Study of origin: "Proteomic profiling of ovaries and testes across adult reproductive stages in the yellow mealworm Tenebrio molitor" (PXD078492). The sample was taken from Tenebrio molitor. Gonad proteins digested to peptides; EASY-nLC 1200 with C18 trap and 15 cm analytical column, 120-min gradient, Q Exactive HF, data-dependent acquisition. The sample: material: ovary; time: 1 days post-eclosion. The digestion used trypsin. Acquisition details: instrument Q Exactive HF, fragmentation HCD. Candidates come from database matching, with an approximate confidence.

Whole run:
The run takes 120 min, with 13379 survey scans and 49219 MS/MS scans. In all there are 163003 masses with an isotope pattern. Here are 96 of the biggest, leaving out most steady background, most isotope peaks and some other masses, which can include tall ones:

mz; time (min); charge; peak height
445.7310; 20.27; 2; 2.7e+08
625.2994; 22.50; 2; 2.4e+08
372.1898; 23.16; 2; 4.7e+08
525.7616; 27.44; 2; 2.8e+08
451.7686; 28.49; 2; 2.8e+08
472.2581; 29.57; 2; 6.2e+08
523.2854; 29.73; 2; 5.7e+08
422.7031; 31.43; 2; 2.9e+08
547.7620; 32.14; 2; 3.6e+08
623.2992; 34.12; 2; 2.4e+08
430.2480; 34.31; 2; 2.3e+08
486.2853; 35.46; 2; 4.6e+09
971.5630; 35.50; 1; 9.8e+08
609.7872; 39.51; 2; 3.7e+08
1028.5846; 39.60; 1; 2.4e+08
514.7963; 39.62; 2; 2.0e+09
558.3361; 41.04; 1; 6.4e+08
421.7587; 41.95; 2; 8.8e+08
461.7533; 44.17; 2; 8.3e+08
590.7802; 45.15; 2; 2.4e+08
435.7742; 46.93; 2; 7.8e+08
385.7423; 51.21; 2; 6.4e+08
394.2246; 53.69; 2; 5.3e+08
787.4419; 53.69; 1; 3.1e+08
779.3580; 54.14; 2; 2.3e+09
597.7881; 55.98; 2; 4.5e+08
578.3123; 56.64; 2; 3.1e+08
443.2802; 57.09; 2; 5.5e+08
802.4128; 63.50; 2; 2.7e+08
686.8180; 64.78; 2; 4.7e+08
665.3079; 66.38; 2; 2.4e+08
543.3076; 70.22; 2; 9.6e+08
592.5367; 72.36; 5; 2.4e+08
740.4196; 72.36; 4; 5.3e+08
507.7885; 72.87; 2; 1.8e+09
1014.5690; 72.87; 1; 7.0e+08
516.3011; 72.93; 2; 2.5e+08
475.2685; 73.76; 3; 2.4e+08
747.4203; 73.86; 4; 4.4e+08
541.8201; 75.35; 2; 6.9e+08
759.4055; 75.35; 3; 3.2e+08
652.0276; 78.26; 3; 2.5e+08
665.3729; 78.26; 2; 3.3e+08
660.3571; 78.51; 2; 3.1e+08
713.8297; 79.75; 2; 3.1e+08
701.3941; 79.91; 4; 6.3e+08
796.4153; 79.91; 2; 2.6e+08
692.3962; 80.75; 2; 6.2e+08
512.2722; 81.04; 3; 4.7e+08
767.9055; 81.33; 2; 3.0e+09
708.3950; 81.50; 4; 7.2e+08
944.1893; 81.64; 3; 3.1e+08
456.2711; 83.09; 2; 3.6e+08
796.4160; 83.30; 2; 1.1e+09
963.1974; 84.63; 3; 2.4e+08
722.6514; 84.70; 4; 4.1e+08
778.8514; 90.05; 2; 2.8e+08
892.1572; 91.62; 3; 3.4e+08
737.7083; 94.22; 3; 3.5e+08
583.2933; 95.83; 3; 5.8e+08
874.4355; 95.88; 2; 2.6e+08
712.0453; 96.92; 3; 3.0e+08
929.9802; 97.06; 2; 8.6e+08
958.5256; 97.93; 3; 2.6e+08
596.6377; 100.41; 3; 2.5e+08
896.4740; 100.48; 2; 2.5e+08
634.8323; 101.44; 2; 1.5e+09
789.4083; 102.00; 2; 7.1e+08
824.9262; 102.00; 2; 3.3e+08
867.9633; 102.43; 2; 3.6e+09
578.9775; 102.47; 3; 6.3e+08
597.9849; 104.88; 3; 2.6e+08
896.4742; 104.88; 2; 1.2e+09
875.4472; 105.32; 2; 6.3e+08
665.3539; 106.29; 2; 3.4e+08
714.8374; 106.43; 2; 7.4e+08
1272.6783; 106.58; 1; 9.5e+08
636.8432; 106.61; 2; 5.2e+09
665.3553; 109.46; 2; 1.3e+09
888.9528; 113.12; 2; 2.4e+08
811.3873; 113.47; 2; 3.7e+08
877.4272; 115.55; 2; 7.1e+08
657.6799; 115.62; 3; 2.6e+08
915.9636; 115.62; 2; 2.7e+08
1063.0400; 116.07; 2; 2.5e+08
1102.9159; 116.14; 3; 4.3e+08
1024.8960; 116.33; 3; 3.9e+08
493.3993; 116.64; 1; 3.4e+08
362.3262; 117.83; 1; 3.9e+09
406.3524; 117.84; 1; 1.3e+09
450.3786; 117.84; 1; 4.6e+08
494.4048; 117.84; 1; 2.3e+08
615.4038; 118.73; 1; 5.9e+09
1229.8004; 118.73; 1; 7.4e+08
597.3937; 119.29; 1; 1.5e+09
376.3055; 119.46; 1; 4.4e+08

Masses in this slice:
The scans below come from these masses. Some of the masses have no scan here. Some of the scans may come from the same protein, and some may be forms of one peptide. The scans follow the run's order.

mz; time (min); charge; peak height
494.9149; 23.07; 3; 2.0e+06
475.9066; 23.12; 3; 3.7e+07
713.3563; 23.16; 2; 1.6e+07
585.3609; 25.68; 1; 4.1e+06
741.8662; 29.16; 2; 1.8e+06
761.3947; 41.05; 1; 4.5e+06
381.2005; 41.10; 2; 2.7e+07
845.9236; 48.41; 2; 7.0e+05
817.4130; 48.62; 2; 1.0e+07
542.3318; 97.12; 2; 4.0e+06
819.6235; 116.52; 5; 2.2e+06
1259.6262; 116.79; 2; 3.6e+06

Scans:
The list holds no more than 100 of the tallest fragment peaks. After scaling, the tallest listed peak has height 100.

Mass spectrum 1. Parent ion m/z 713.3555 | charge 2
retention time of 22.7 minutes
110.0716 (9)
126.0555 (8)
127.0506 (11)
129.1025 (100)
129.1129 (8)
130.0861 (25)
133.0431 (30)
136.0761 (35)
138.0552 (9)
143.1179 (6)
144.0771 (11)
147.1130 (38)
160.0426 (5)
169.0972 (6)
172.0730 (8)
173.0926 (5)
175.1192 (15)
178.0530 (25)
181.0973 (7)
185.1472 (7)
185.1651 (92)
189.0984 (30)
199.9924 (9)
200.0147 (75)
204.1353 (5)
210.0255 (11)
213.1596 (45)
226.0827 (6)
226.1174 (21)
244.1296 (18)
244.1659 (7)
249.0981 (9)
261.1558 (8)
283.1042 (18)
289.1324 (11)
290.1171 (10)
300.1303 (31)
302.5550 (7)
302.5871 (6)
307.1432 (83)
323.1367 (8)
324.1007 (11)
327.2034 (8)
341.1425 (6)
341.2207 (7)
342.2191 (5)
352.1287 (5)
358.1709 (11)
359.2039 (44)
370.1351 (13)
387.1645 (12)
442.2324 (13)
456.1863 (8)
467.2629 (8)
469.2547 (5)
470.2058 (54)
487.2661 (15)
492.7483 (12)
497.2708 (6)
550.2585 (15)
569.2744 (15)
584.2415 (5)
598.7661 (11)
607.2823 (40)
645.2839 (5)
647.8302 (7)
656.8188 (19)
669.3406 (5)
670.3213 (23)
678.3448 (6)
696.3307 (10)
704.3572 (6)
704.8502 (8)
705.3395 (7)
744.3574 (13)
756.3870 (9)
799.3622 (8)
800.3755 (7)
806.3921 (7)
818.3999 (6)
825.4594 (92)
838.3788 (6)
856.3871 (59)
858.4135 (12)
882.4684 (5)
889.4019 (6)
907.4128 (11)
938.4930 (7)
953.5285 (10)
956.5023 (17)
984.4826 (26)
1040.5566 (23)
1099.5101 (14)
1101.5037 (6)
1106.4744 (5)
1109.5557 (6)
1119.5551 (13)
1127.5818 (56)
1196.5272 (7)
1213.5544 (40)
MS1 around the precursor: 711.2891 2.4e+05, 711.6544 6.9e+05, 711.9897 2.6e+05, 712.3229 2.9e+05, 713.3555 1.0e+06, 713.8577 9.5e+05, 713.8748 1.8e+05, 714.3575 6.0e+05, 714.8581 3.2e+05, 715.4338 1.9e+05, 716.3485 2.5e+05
Likeliest peptide: LVNDKGETVYC(+57.02)K
Confidence: very strong
Also possible: none
From: Catalase core domain-containing protein (GEV33_012579, A0A8J6H8U8)
Identified fragments:
- y1-18, 129.10
- y1-17, 130.09
- immonium C(cam), 133.04
- immonium Y, 136.08
- y1, 147.11
- a2, 185.17
- b2, 213.16
- int. DK, 244.13
- y2-18, 289.13
- y2-17, 290.12
- y2, 307.14
- int. YC(+57.02), 324.10
- b3, 327.20
- int. NDK, 358.17
- b4, 442.23
- y3, 470.21
- y8^2, 492.75
- y9^2, 550.26
- y4, 569.27
- y10-17^2, 598.77
- y10^2, 607.28
- y11^2, 656.82
- y5, 670.32
- p-18^2, 704.36
- p-17^2, 704.85
- b7, 756.39
- y6, 799.36
- y7-18, 838.38
- y7, 856.39
- b9-18, 938.49
- b9, 956.50
- y8, 984.48
- y9, 1099.51
- b10, 1119.56
- y10-17, 1196.53
- y10, 1213.55

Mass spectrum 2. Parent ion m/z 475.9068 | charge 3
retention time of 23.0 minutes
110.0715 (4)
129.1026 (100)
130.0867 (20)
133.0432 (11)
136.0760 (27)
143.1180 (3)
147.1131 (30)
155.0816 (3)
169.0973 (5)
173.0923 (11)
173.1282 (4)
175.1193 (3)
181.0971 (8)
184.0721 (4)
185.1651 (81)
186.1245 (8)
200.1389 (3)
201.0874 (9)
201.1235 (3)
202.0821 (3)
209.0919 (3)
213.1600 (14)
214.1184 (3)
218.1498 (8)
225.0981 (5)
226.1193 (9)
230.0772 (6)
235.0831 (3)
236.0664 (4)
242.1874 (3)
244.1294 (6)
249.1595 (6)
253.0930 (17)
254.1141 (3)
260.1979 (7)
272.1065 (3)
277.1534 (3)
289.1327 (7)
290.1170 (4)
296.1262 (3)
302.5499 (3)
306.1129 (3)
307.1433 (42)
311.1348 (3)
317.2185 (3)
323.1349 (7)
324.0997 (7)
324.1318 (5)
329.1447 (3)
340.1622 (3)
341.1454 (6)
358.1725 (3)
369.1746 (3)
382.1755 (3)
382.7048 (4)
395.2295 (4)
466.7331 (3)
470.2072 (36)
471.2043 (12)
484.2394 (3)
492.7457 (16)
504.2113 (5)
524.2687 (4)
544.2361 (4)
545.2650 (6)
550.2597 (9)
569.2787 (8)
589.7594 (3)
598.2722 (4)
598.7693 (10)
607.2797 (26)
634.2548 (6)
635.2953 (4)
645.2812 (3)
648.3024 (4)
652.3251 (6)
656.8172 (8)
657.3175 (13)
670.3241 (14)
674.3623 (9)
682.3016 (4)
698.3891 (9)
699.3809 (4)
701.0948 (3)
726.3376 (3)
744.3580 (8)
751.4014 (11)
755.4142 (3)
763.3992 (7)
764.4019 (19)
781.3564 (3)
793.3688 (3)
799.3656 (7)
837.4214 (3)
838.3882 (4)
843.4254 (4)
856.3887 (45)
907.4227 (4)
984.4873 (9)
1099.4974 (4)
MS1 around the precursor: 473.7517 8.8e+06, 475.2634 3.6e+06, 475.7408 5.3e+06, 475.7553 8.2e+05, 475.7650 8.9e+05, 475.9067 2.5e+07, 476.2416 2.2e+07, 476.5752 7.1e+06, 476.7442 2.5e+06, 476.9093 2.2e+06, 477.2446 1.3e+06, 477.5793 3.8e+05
The same neutral mass as scan 1, in a different charge state and at about the same time. The peaks in common include that scan's y5, y6, y7, y8, y8^2, y9^2, y10^2 and y11^2.
Likeliest peptide: LVNDKGETVYC(+57.02)K
Confidence: very strong
Also possible: none
From: Catalase core domain-containing protein (GEV33_012579, A0A8J6H8U8)
Identified fragments:
- y1-18, 129.10
- y1-17, 130.09
- immonium C(cam), 133.04
- immonium Y, 136.08
- y1, 147.11
- int. TV-28, 173.13
- a2, 185.17
- int. KG, 186.12
- int. TV, 201.12
- int. ND-28, 202.08
- b2, 213.16
- int. VN, 214.12
- int. ND, 230.08
- int. DK, 244.13
- b5-17^2, 277.15
- y2-18, 289.13
- y2-17, 290.12
- y2, 307.14
- int. YC(+57.02), 324.10
- int. VND, 329.14
- int. NDK, 358.17
- y3, 470.21
- y8^2, 492.75
- y9^2, 550.26
- y4, 569.28
- y10-18^2, 598.27
- y10-17^2, 598.77
- y10^2, 607.28
- y11-17^2, 648.30
- y11^2, 656.82
- y5, 670.32
- y6-18, 781.36
- y6, 799.37
- y7, 856.39
- y8, 984.49

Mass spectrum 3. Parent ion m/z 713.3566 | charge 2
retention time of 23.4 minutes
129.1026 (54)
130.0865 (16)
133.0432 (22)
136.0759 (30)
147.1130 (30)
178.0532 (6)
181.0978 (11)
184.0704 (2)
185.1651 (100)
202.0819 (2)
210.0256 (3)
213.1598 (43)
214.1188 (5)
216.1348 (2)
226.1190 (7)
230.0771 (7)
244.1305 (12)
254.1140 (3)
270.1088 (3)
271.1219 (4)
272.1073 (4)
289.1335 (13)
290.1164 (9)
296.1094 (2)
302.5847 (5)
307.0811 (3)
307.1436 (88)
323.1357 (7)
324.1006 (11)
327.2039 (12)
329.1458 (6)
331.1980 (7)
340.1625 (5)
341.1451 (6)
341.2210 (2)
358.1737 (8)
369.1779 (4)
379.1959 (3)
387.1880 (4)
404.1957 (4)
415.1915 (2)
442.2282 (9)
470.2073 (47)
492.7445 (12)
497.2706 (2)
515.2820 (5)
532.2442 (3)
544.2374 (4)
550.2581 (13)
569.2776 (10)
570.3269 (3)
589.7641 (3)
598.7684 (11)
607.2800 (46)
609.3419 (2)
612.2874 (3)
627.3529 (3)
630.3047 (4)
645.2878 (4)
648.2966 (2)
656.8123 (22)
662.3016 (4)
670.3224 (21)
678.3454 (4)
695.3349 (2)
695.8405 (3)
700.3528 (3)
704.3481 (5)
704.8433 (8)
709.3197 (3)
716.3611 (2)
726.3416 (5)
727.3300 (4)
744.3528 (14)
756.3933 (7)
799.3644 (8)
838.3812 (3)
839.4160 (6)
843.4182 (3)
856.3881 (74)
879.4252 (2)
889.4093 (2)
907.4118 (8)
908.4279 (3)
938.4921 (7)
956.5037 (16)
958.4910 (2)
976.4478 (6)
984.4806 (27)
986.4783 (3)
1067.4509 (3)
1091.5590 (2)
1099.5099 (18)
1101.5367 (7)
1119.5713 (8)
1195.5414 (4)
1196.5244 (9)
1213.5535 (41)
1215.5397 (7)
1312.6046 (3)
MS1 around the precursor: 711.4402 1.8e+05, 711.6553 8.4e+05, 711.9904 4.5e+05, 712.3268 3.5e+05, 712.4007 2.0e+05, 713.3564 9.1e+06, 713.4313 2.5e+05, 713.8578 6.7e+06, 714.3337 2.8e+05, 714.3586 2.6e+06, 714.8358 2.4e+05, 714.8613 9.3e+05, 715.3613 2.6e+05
The same neutral mass as scan 2, at another charge and at about the same time. Shared peaks include scan 2's y5, y6, y7, y8, y8^2, y9^2, y10^2 and y11^2.
Likeliest peptide: LVNDKGETVYC(+57.02)K
Confidence: very strong
Also possible: none
From: Catalase core domain-containing protein (GEV33_012579, A0A8J6H8U8)
Identified fragments:
- y1-18, 129.10
- y1-17, 130.09
- immonium C(cam), 133.04
- immonium Y, 136.08
- y1, 147.11
- a2, 185.17
- int. ND-28, 202.08
- b2, 213.16
- int. VN, 214.12
- int. DK-28, 216.13
- int. ND, 230.08
- int. DK, 244.13
- y2-18, 289.13
- y2-17, 290.12
- y2, 307.14
- int. YC(+57.02), 324.10
- b3, 327.20
- int. VND, 329.15
- int. NDK, 358.17
- int. GETV, 387.19
- int. NDKG, 415.19
- b4, 442.23
- y3, 470.21
- y8^2, 492.74
- y9^2, 550.26
- y4, 569.28
- b5, 570.33
- y10-17^2, 598.77
- y10^2, 607.28
- b6-18, 609.34
- b6, 627.35
- y11-17^2, 648.30
- y11^2, 656.81
- y5, 670.32
- p-18^2, 704.35
- p-17^2, 704.84
- b7, 756.39
- y6, 799.36
- y7-18, 838.38
- b8-18, 839.42
- y7, 856.39
- b9-18, 938.49
- b9, 956.50
- y8, 984.48
- y9, 1099.51
- b10, 1119.57
- y10-18, 1195.54
- y10-17, 1196.52
- y10, 1213.55

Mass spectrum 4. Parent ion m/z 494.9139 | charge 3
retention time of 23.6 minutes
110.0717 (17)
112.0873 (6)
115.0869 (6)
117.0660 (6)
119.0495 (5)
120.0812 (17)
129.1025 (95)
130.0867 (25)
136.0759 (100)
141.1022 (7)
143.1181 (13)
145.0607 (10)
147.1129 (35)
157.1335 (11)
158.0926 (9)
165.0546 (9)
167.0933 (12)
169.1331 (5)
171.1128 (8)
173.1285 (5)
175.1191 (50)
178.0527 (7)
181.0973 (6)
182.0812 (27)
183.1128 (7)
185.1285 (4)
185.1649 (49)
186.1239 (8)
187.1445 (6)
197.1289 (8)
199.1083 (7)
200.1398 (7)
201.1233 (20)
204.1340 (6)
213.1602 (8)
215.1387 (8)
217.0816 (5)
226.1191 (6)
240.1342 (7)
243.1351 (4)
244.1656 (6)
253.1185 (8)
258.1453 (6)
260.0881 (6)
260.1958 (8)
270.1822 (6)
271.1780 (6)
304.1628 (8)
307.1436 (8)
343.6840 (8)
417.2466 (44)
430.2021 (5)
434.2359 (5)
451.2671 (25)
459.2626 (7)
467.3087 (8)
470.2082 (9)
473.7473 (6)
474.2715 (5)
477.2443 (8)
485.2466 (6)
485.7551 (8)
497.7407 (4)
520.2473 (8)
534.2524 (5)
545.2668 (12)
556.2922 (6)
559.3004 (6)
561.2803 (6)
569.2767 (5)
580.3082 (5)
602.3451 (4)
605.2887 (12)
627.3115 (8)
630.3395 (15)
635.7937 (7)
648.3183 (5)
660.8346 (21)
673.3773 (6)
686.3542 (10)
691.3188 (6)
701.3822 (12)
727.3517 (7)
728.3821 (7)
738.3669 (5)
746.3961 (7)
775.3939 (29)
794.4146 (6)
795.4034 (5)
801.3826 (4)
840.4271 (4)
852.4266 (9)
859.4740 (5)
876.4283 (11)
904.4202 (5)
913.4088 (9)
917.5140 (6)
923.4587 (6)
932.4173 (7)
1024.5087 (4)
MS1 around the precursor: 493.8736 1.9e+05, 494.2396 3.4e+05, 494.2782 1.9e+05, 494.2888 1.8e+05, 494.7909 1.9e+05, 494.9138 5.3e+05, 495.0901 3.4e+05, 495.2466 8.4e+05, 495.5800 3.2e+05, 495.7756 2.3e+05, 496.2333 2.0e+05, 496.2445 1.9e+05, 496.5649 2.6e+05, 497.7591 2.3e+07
Against scan 3, the neutral mass is about 57.02 Da heavier. Recurring here: scan 3's b2, y1, y2, y3 and y4. Moved by the same mass, divided by the ion's charge: that scan's y7 to 913.41, y10^2 to 635.79.
Likeliest peptide: LVNDKGE(+57.02)TVYC(+57.02)K
Confidence: weak
Also possible: (+57.02)-LVNDKGETVYC(+57.02)K - very weak
Too few site-determining ions to place the modification firmly.
From: Catalase core domain-containing protein (GEV33_012579, A0A8J6H8U8), if the peptide is right
Identified fragments (best match):
- y1-18, 129.10
- y1-17, 130.09
- immonium Y, 136.08
- y1, 147.11
- a2, 185.16
- b2, 213.16
- y2, 307.14
- y3, 470.21
- y4, 569.28
- y10^2, 635.79
- b7-18, 795.40
- y7, 913.41

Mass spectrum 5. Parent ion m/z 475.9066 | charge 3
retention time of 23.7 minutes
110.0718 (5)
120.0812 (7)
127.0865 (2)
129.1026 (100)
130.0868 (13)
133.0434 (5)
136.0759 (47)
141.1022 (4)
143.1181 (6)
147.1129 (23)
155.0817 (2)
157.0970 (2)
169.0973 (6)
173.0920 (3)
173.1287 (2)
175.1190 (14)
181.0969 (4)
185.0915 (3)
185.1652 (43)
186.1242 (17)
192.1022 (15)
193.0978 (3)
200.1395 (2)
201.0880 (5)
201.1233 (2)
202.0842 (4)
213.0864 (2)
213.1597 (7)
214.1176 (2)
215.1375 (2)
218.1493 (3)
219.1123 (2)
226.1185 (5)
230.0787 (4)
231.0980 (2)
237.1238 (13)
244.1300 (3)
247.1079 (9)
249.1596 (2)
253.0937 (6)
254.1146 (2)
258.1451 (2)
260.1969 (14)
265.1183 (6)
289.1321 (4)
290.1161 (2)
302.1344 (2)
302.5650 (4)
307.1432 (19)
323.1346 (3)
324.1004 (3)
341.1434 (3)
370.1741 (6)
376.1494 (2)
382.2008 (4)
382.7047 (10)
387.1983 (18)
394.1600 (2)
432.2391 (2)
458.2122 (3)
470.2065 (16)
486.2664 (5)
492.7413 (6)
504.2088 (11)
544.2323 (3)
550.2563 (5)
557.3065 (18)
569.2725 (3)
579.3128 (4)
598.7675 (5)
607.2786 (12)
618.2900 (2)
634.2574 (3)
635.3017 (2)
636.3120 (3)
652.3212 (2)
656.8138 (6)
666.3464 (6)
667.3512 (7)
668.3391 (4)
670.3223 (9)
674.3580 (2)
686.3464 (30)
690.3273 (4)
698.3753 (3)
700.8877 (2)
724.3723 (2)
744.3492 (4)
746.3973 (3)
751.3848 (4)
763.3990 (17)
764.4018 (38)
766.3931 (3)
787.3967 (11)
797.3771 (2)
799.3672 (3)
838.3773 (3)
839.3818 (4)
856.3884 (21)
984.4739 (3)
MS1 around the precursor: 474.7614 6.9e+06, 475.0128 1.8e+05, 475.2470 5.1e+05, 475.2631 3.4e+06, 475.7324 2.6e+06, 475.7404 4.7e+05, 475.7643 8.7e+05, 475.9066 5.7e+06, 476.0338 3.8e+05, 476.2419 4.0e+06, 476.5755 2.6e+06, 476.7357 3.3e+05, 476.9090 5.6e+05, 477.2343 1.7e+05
Same precursor as scan 2. The peaks in common include that scan's y5, y6, y7, y8, y8^2, y9^2, y10^2 and y11^2.
Likeliest peptide: LVNDKGETVYC(+57.02)K
Confidence: very strong
Also possible: none
From: Catalase core domain-containing protein (GEV33_012579, A0A8J6H8U8)
Identified fragments:
- y1-18, 129.10
- y1-17, 130.09
- immonium C(cam), 133.04
- immonium Y, 136.08
- y1, 147.11
- a2, 185.17
- b2, 213.16
- y2-18, 289.13
- y2-17, 290.12
- y2, 307.14
- y3, 470.21
- y8^2, 492.74
- y9^2, 550.26
- y4, 569.27
- y10-17^2, 598.77
- y10^2, 607.28
- y11^2, 656.81
- y5, 670.32
- y6, 799.37
- y7-18, 838.38
- y7, 856.39
- y8, 984.47

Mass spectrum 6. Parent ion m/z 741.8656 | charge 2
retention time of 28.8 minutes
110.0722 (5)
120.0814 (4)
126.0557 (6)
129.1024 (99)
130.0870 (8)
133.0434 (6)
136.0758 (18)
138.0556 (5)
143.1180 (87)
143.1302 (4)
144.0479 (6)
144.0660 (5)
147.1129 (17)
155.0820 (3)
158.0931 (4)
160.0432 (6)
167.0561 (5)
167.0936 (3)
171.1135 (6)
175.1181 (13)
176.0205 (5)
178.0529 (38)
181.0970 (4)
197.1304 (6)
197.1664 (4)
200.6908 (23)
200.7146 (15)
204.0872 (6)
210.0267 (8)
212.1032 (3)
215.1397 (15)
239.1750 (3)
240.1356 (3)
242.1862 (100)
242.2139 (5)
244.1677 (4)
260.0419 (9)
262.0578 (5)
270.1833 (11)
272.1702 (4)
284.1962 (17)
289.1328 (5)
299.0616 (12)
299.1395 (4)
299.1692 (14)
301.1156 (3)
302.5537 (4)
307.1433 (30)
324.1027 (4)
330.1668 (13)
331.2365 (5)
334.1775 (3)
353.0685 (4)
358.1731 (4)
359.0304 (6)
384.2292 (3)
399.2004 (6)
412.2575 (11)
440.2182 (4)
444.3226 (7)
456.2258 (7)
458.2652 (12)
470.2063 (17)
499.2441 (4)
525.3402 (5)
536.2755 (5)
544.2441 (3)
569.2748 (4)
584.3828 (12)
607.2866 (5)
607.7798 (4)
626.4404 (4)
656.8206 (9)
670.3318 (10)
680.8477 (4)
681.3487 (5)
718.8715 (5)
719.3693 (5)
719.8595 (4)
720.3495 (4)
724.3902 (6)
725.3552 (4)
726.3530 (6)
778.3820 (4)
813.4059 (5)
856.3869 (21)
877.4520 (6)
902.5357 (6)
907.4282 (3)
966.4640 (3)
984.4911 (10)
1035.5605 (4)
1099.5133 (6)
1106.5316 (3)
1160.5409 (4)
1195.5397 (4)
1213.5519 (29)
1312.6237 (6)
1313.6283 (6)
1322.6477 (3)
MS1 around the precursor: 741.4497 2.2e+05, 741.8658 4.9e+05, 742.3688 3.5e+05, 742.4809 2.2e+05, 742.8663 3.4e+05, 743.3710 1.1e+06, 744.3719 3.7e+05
Compared with scan 3, the neutral mass is about 57.02 Da heavier. Recurring here: that scan's y4, y5, y7, y8, y9, y10, y10^2 and y11^2. Shifted by that mass: that scan's b2 to 270.18, b3 to 384.23, b4 to 499.24, b7 to 813.41.
Likeliest peptide: (+57.02)-LVNDKGETVYC(+57.02)K
Confidence: strong
Also possible: none
From: Catalase core domain-containing protein (GEV33_012579, A0A8J6H8U8)
Identified fragments:
- y1-18, 129.10
- y1-17, 130.09
- immonium C(cam), 133.04
- immonium Y, 136.08
- a1, 143.12
- y1, 147.11
- b1, 171.11
- a2, 242.19
- b2, 270.18
- y2-18, 289.13
- y2, 307.14
- int. YC(+57.02), 324.10
- int. ETV, 330.17
- b6-17^2, 334.18
- int. NDK, 358.17
- b3, 384.23
- y3, 470.21
- b4, 499.24
- y4, 569.27
- y10^2, 607.29
- y11^2, 656.82
- y5, 670.33
- b7, 813.41
- y7, 856.39
- y8-18, 966.46
- y8, 984.49
- y9, 1099.51
- y10-18, 1195.54
- y10, 1213.55
- y11, 1312.62
- y11 M+1, 1313.63

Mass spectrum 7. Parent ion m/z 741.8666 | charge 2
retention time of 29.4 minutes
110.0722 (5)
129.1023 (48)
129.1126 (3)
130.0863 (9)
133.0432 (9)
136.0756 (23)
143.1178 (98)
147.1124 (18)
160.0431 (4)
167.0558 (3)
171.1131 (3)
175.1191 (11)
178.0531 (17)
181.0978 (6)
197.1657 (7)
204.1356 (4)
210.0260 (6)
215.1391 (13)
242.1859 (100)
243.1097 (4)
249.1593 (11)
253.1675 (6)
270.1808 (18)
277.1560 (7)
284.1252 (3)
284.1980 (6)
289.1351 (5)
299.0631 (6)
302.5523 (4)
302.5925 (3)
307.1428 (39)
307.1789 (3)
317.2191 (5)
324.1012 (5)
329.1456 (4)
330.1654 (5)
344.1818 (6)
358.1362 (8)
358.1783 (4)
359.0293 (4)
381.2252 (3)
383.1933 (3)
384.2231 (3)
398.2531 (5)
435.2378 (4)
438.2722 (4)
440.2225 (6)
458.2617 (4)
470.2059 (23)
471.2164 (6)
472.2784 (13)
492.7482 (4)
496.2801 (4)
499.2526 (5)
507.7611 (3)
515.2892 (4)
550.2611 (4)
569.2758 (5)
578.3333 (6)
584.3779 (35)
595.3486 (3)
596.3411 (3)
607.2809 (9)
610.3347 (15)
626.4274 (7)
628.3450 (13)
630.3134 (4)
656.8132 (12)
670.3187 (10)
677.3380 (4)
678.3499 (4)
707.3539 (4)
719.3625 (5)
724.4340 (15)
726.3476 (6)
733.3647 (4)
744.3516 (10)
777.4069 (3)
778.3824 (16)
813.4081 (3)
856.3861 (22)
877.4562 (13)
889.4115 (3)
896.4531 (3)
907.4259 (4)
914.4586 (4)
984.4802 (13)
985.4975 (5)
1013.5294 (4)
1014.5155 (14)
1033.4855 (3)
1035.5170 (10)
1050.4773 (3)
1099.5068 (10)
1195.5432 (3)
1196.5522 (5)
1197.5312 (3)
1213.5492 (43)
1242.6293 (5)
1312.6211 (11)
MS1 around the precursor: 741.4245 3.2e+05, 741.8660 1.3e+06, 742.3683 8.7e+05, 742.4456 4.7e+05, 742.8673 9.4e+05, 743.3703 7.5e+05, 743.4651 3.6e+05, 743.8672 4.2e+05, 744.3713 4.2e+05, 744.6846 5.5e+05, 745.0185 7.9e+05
Same precursor as scan 6. The peaks in common include that scan's y5, y7, y8, y9, y10, y10^2, y11 and y11^2.
Likeliest peptide: (+57.02)-LVNDKGETVYC(+57.02)K
Confidence: moderate
Also possible: none
From: Catalase core domain-containing protein (GEV33_012579, A0A8J6H8U8), if the peptide is right
Identified fragments:
- y1-18, 129.10
- y1-17, 130.09
- immonium C(cam), 133.04
- immonium Y, 136.08
- a1, 143.12
- y1, 147.11
- b1, 171.11
- a2, 242.19
- b2, 270.18
- y2-18, 289.14
- y2, 307.14
- int. YC(+57.02), 324.10
- int. VND, 329.15
- int. ETV, 330.17
- b3, 384.22
- y3, 470.21
- y8^2, 492.75
- b4, 499.25
- y9^2, 550.26
- y4, 569.28
- y10^2, 607.28
- y11^2, 656.81
- y5, 670.32
- b7, 813.41
- y7, 856.39
- b8-18, 896.45
- b8, 914.46
- y8, 984.48
- b9, 1013.53
- y9, 1099.51
- y10-18, 1195.54
- y10, 1213.55
- y11, 1312.62

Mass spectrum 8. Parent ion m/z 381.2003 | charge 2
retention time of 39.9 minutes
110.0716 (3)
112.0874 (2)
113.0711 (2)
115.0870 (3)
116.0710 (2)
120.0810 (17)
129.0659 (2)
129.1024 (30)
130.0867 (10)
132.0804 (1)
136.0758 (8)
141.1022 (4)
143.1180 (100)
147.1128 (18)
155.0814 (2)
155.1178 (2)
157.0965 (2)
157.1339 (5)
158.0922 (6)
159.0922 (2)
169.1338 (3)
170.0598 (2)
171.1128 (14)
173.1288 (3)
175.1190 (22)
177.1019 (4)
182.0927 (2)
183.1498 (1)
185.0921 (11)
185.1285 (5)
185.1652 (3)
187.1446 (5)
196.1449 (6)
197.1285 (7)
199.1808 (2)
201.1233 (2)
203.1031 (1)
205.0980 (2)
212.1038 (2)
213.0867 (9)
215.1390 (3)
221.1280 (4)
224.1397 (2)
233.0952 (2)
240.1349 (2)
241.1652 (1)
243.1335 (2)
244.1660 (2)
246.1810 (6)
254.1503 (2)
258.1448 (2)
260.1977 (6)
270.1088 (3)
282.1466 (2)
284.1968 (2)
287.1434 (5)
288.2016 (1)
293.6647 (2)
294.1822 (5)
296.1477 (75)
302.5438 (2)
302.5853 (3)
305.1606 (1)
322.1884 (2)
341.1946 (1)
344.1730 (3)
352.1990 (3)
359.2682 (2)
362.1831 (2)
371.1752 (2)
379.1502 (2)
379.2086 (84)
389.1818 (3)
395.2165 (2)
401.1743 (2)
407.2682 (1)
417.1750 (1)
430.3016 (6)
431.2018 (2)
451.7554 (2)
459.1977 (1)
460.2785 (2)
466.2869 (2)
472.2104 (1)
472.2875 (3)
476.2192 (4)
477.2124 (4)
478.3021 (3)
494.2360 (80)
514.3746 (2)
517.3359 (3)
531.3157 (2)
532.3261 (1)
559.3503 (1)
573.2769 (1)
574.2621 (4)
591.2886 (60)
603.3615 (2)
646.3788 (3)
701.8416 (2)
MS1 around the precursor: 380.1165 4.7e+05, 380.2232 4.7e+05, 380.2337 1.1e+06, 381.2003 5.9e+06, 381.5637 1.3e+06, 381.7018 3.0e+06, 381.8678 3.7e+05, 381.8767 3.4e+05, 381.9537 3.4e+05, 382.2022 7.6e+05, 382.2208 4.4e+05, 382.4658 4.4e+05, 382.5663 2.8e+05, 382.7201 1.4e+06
Likeliest peptide: GIPDGFR
Confidence: very strong
Also possible: none
From: Catalase core domain-containing protein (GEV33_012579, A0A8J6H8U8)
Identified fragments:
- immonium R-17, 112.09
- immonium F, 120.08
- a2, 143.12
- y1-17, 158.09
- b2, 171.11
- y1, 175.12
- int. GF-28, 177.10
- int. PD-28, 185.09
- int. GF, 205.10
- int. PD, 213.09
- int. PDG, 270.11
- y5-18^2, 287.14
- y5^2, 296.15
- y2-17, 305.16
- y2, 322.19
- y6-17^2, 344.17
- y3-17, 362.18
- y3, 379.21
- int. PDGF, 417.18
- y4-17, 477.21
- y4, 494.24
- y5-18, 573.28
- y5-17, 574.26
- y5, 591.29

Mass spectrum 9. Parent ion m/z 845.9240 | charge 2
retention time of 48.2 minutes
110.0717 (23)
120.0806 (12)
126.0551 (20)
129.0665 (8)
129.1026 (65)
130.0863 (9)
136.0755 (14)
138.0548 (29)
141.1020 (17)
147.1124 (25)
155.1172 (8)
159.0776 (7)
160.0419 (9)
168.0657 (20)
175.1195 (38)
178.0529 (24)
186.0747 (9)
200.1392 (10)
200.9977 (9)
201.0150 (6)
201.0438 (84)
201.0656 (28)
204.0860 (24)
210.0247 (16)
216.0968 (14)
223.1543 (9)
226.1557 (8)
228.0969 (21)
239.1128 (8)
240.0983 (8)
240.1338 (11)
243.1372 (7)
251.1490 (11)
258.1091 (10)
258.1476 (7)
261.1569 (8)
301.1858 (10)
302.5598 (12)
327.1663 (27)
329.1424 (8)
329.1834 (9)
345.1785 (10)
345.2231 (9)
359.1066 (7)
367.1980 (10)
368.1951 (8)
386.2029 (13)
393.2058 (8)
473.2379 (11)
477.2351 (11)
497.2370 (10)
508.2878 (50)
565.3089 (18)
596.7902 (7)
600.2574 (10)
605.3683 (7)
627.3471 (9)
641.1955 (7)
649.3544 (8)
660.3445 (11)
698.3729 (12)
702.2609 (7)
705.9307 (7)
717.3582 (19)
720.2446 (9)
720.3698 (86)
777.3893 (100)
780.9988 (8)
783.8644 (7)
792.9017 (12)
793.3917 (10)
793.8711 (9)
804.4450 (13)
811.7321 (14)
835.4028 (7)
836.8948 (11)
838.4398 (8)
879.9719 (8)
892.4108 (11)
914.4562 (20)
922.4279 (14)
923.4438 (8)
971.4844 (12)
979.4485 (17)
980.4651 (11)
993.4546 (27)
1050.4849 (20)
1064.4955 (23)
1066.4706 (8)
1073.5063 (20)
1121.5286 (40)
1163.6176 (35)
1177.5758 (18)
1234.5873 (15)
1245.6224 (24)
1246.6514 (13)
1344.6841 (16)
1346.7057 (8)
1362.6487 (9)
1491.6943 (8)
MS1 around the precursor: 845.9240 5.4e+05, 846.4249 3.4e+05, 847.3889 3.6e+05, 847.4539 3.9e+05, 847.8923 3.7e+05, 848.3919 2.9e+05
Likeliest peptide: KAE(+57.02)QLAASDPDYGLR
Confidence: moderate
Also possible: none
From: Catalase core domain-containing protein (GEV33_012579, A0A8J6H8U8), if the peptide is right
Identified fragments:
- immonium Y, 136.08
- y1, 175.12
- b2, 200.14
- y3, 345.22
- b3-18, 368.20
- b3, 386.20
- b9-18^2, 477.24
- y9^2, 497.24
- y4, 508.29
- b5, 627.35
- b6, 698.37
- y6, 720.37
- y7, 835.40
- b8-18, 838.44
- y8, 922.43
- b9, 971.48
- y9, 993.45
- y10, 1064.50
- y11, 1177.58
- y13, 1491.69

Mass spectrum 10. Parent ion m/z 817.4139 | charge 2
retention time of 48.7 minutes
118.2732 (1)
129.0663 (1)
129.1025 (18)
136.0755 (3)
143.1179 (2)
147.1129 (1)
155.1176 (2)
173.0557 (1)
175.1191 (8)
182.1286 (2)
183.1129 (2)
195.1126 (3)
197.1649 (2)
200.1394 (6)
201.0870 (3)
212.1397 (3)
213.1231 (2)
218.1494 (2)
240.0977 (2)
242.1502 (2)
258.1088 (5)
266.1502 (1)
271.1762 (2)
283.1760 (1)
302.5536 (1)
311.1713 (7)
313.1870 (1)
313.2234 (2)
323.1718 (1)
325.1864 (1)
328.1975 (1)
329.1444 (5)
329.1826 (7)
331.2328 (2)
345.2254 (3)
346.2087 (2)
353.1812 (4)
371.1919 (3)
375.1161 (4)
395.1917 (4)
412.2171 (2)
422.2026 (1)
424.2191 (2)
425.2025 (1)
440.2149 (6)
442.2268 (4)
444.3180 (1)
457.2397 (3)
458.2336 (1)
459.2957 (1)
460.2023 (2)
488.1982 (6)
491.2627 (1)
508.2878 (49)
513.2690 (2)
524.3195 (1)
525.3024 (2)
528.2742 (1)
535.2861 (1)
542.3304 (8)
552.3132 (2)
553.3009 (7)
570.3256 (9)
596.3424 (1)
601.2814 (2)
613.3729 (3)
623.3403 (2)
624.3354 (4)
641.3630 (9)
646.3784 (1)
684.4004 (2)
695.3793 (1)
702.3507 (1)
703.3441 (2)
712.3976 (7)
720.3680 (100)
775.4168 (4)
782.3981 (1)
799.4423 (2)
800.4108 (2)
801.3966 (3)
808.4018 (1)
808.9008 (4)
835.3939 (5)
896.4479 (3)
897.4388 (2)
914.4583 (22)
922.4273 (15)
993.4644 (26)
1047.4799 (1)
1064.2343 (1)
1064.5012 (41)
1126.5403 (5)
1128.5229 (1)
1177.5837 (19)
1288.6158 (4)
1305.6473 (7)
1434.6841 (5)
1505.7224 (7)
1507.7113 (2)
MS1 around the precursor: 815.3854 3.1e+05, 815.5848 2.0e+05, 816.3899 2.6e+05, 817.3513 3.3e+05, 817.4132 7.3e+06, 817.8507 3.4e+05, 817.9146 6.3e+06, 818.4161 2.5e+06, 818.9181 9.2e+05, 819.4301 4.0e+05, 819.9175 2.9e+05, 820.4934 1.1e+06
Likeliest peptide: KAEQLAASDPDYGLR
Confidence: very strong
Also possible: none
From: Catalase core domain-containing protein (GEV33_012579, A0A8J6H8U8)
Identified fragments:
- immonium Y, 136.08
- y1, 175.12
- b2-18, 182.13
- b2-17, 183.11
- b2, 200.14
- int. AE, 201.09
- int. EQ-18, 240.10
- int. QL, 242.15
- int. EQ, 258.11
- y2-17, 271.18
- b3-18, 311.17
- int. QLA, 313.19
- y3-17, 328.20
- int. AEQ, 329.14
- b3, 329.18
- y3, 345.23
- int. EQL-18, 353.18
- int. EQL, 371.19
- b4-17, 440.21
- int. AEQL, 442.23
- b4, 457.24
- y4-17, 491.26
- y4, 508.29
- a5, 542.33
- b5-18, 552.31
- b5-17, 553.30
- b5, 570.33
- b6-17, 624.34
- b6, 641.36
- a7, 684.40
- b7-17, 695.38
- y6-18, 702.35
- y6-17, 703.34
- b7, 712.40
- y6, 720.37
- b8-17, 782.40
- p-18^2, 808.40
- p-17^2, 808.90
- y7, 835.39
- b9-18, 896.45
- b9-17, 897.44
- b9, 914.46
- y8, 922.43
- y9, 993.46
- y10-17, 1047.48
- y10, 1064.50
- b11, 1126.54
- y11, 1177.58
- y12-17, 1288.62
- y12, 1305.65
- y13, 1434.68
- y14, 1505.72

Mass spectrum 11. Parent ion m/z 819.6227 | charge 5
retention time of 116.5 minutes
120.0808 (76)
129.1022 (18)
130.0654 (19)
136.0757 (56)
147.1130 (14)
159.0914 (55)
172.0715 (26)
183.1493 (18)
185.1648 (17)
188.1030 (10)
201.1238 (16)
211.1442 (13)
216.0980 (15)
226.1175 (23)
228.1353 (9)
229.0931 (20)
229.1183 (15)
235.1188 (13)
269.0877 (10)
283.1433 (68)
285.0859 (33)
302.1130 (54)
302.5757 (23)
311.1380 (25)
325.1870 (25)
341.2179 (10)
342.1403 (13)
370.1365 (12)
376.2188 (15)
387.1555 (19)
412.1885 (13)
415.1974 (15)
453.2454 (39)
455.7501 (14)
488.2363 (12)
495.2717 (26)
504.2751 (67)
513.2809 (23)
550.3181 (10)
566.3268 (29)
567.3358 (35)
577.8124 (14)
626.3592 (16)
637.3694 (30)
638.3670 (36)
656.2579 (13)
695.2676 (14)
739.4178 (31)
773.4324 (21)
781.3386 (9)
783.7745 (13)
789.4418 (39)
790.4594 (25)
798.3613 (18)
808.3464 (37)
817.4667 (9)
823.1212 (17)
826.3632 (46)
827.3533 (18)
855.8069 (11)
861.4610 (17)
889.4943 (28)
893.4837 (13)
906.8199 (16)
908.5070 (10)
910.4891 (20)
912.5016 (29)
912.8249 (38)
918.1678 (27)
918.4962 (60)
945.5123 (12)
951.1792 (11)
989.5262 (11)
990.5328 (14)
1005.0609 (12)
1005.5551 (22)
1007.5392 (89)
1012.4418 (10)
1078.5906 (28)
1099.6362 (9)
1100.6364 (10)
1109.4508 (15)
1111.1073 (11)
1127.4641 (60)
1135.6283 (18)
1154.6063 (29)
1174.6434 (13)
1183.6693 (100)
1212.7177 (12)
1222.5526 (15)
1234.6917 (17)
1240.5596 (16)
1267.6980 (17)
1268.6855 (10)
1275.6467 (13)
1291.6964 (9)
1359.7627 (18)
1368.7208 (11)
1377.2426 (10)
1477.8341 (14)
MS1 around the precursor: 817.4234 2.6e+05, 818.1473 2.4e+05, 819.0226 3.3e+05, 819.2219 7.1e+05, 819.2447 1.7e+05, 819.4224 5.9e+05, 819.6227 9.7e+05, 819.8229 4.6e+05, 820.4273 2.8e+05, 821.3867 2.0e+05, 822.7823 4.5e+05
Likeliest peptide: FYTEDGIWDLVGNN(+0.98)TPIFFIRDPILFPHFIHTQK at M+2
Confidence: moderate
Also possible: FYTEDGIWDLVGN(+0.98)NTPIFFIRDPILFPHFIHTQK at M+2 - very weak
From: Catalase core domain-containing protein (GEV33_012579, A0A8J6H8U8)
Identified fragments (best match):
- immonium F, 120.08
- y1-18, 129.10
- immonium Y, 136.08
- y1, 147.11
- immonium W, 159.09
- int. GN, 172.07
- int. PI-28, 183.15
- int. DL-28, 201.12
- int. PI, 211.14
- int. DL, 229.12
- int. PH, 235.12
- a2, 283.14
- int. WD, 302.11
- b2, 311.14
- y3, 376.22
- b3, 412.19
- int. IWD, 415.20
- y7^2, 455.75
- y4-18, 495.27
- y8^2, 504.28
- y4, 513.28
- y9^2, 577.81
- y5, 626.36
- b5, 656.26
- b6-18, 695.27
- y12^2, 739.42
- y6, 773.43
- y19^3, 789.44
- b7-18, 808.35
- y20^3, 823.12
- b7, 826.36
- y21^3, 861.46
- y7, 910.49
- y23^3, 918.50
- y8-18, 989.53
- y8-17, 990.53
- y16^2, 1005.06
- y16^2 M+1, 1005.56
- y8, 1007.54
- b8, 1012.44
- y17^2, 1078.59
- b9-18, 1109.45
- b9, 1127.46
- y9, 1154.61
- y19-18^2, 1174.64
- y19^2, 1183.67
- b10-18, 1222.55
- b10, 1240.56
- y10, 1267.70
- y21^2, 1291.70
- y23-17^2, 1368.72
- y23^2, 1377.24
- y12, 1477.83

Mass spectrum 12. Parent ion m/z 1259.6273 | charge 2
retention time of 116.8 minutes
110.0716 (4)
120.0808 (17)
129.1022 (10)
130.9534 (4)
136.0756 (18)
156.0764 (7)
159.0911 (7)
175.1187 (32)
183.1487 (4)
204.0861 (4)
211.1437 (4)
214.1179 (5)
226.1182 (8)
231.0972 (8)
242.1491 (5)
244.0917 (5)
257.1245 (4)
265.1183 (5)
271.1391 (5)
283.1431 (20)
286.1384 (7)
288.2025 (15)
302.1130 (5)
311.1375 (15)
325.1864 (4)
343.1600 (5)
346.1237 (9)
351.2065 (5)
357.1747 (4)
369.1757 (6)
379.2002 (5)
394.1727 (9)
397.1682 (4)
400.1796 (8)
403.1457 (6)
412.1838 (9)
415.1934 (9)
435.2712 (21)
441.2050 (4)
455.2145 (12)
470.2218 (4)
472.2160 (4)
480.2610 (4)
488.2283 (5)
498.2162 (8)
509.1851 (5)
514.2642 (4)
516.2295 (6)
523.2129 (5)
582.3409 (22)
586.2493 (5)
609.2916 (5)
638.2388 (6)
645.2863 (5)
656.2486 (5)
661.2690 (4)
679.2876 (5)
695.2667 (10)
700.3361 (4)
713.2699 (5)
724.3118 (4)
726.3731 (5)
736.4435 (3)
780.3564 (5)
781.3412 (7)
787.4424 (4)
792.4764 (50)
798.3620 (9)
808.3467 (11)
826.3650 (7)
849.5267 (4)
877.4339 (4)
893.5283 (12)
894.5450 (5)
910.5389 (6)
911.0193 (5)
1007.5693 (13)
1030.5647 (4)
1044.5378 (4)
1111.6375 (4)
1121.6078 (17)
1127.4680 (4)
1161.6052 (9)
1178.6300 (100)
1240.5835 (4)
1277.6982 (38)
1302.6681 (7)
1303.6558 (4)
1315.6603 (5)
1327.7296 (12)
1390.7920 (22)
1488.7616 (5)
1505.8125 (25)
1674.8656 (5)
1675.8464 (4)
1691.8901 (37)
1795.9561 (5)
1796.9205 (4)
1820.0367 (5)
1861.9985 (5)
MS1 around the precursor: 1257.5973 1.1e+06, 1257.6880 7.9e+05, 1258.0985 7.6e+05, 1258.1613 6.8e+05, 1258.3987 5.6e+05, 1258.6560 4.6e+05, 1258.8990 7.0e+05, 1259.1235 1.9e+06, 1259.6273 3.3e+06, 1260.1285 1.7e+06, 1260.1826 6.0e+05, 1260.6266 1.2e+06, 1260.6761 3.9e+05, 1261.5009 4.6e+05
Likeliest peptide: FYTEDGIWDLVGNNTPIFFIR at M+1
Confidence: very strong
Also possible: none
From: Catalase core domain-containing protein (GEV33_012579, A0A8J6H8U8)
Identified fragments:
- immonium F, 120.08
- immonium Y, 136.08
- immonium W, 159.09
- y1, 175.12
- int. PI-28, 183.15
- int. PI, 211.14
- int. TE, 231.10
- int. YT, 265.12
- int. VGN, 271.14
- a2, 283.14
- int. DGI, 286.14
- y2, 288.20
- int. WD, 302.11
- b2, 311.14
- int. TED, 346.12
- b3-18, 394.17
- int. TEDG, 403.15
- b3, 412.18
- y3, 435.27
- int. DGIW, 472.22
- int. YTED, 509.19
- int. WDLV, 514.26
- b4-18, 523.21
- y4, 582.34
- b5-18, 638.24
- b5, 656.25
- b6-18, 695.27
- b6, 713.27
- y6, 792.48
- a7, 798.36
- b7-18, 808.35
- b7, 826.37
- y7, 893.53
- y8, 1007.57
- y18-18^2, 1044.54
- y9, 1121.61
- b9, 1127.47
- y10-17, 1161.61
- y10, 1178.63
- y11, 1277.70
- y12, 1390.79
- y13, 1505.81
- y14-17, 1674.87
- y14, 1691.89
- y16, 1862.00

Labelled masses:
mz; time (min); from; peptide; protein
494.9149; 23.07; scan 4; LVNDKGE(+57.02)TVYC(+57.02)K (uncertain); Catalase core domain-containing protein (A0A8J6H8U8), if the peptide is right
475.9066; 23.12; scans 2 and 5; LVNDKGETVYC(+57.02)K; Catalase core domain-containing protein (A0A8J6H8U8)
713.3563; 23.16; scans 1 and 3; LVNDKGETVYC(+57.02)K; Catalase core domain-containing protein (A0A8J6H8U8)
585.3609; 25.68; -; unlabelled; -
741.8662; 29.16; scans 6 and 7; (+57.02)-LVNDKGETVYC(+57.02)K; Catalase core domain-containing protein (A0A8J6H8U8)
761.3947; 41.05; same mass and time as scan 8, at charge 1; GIPDGFR; Catalase core domain-containing protein (A0A8J6H8U8)
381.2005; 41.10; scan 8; GIPDGFR; Catalase core domain-containing protein (A0A8J6H8U8)
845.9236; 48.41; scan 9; KAE(+57.02)QLAASDPDYGLR (uncertain); Catalase core domain-containing protein (A0A8J6H8U8), if the peptide is right
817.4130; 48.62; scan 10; KAEQLAASDPDYGLR; Catalase core domain-containing protein (A0A8J6H8U8)
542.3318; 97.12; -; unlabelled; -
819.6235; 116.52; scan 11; FYTEDGIWDLVGNN(+0.98)TPIFFIRDPILFPHFIHTQK at M+2 (uncertain); Catalase core domain-containing protein (A0A8J6H8U8)
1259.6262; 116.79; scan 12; FYTEDGIWDLVGNNTPIFFIR at M+1; Catalase core domain-containing protein (A0A8J6H8U8)

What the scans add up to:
- Scans 1, 2, 3, 5, 6, 8, 10, 11 and 12: 5 peptides of Catalase core domain-containing protein (GEV33_012579, A0A8J6H8U8). These scans cover residues 132-165, 200-206, 218-229 and 245-259 of its 380 residues. Scans 4, 7 and 9 may belong here too.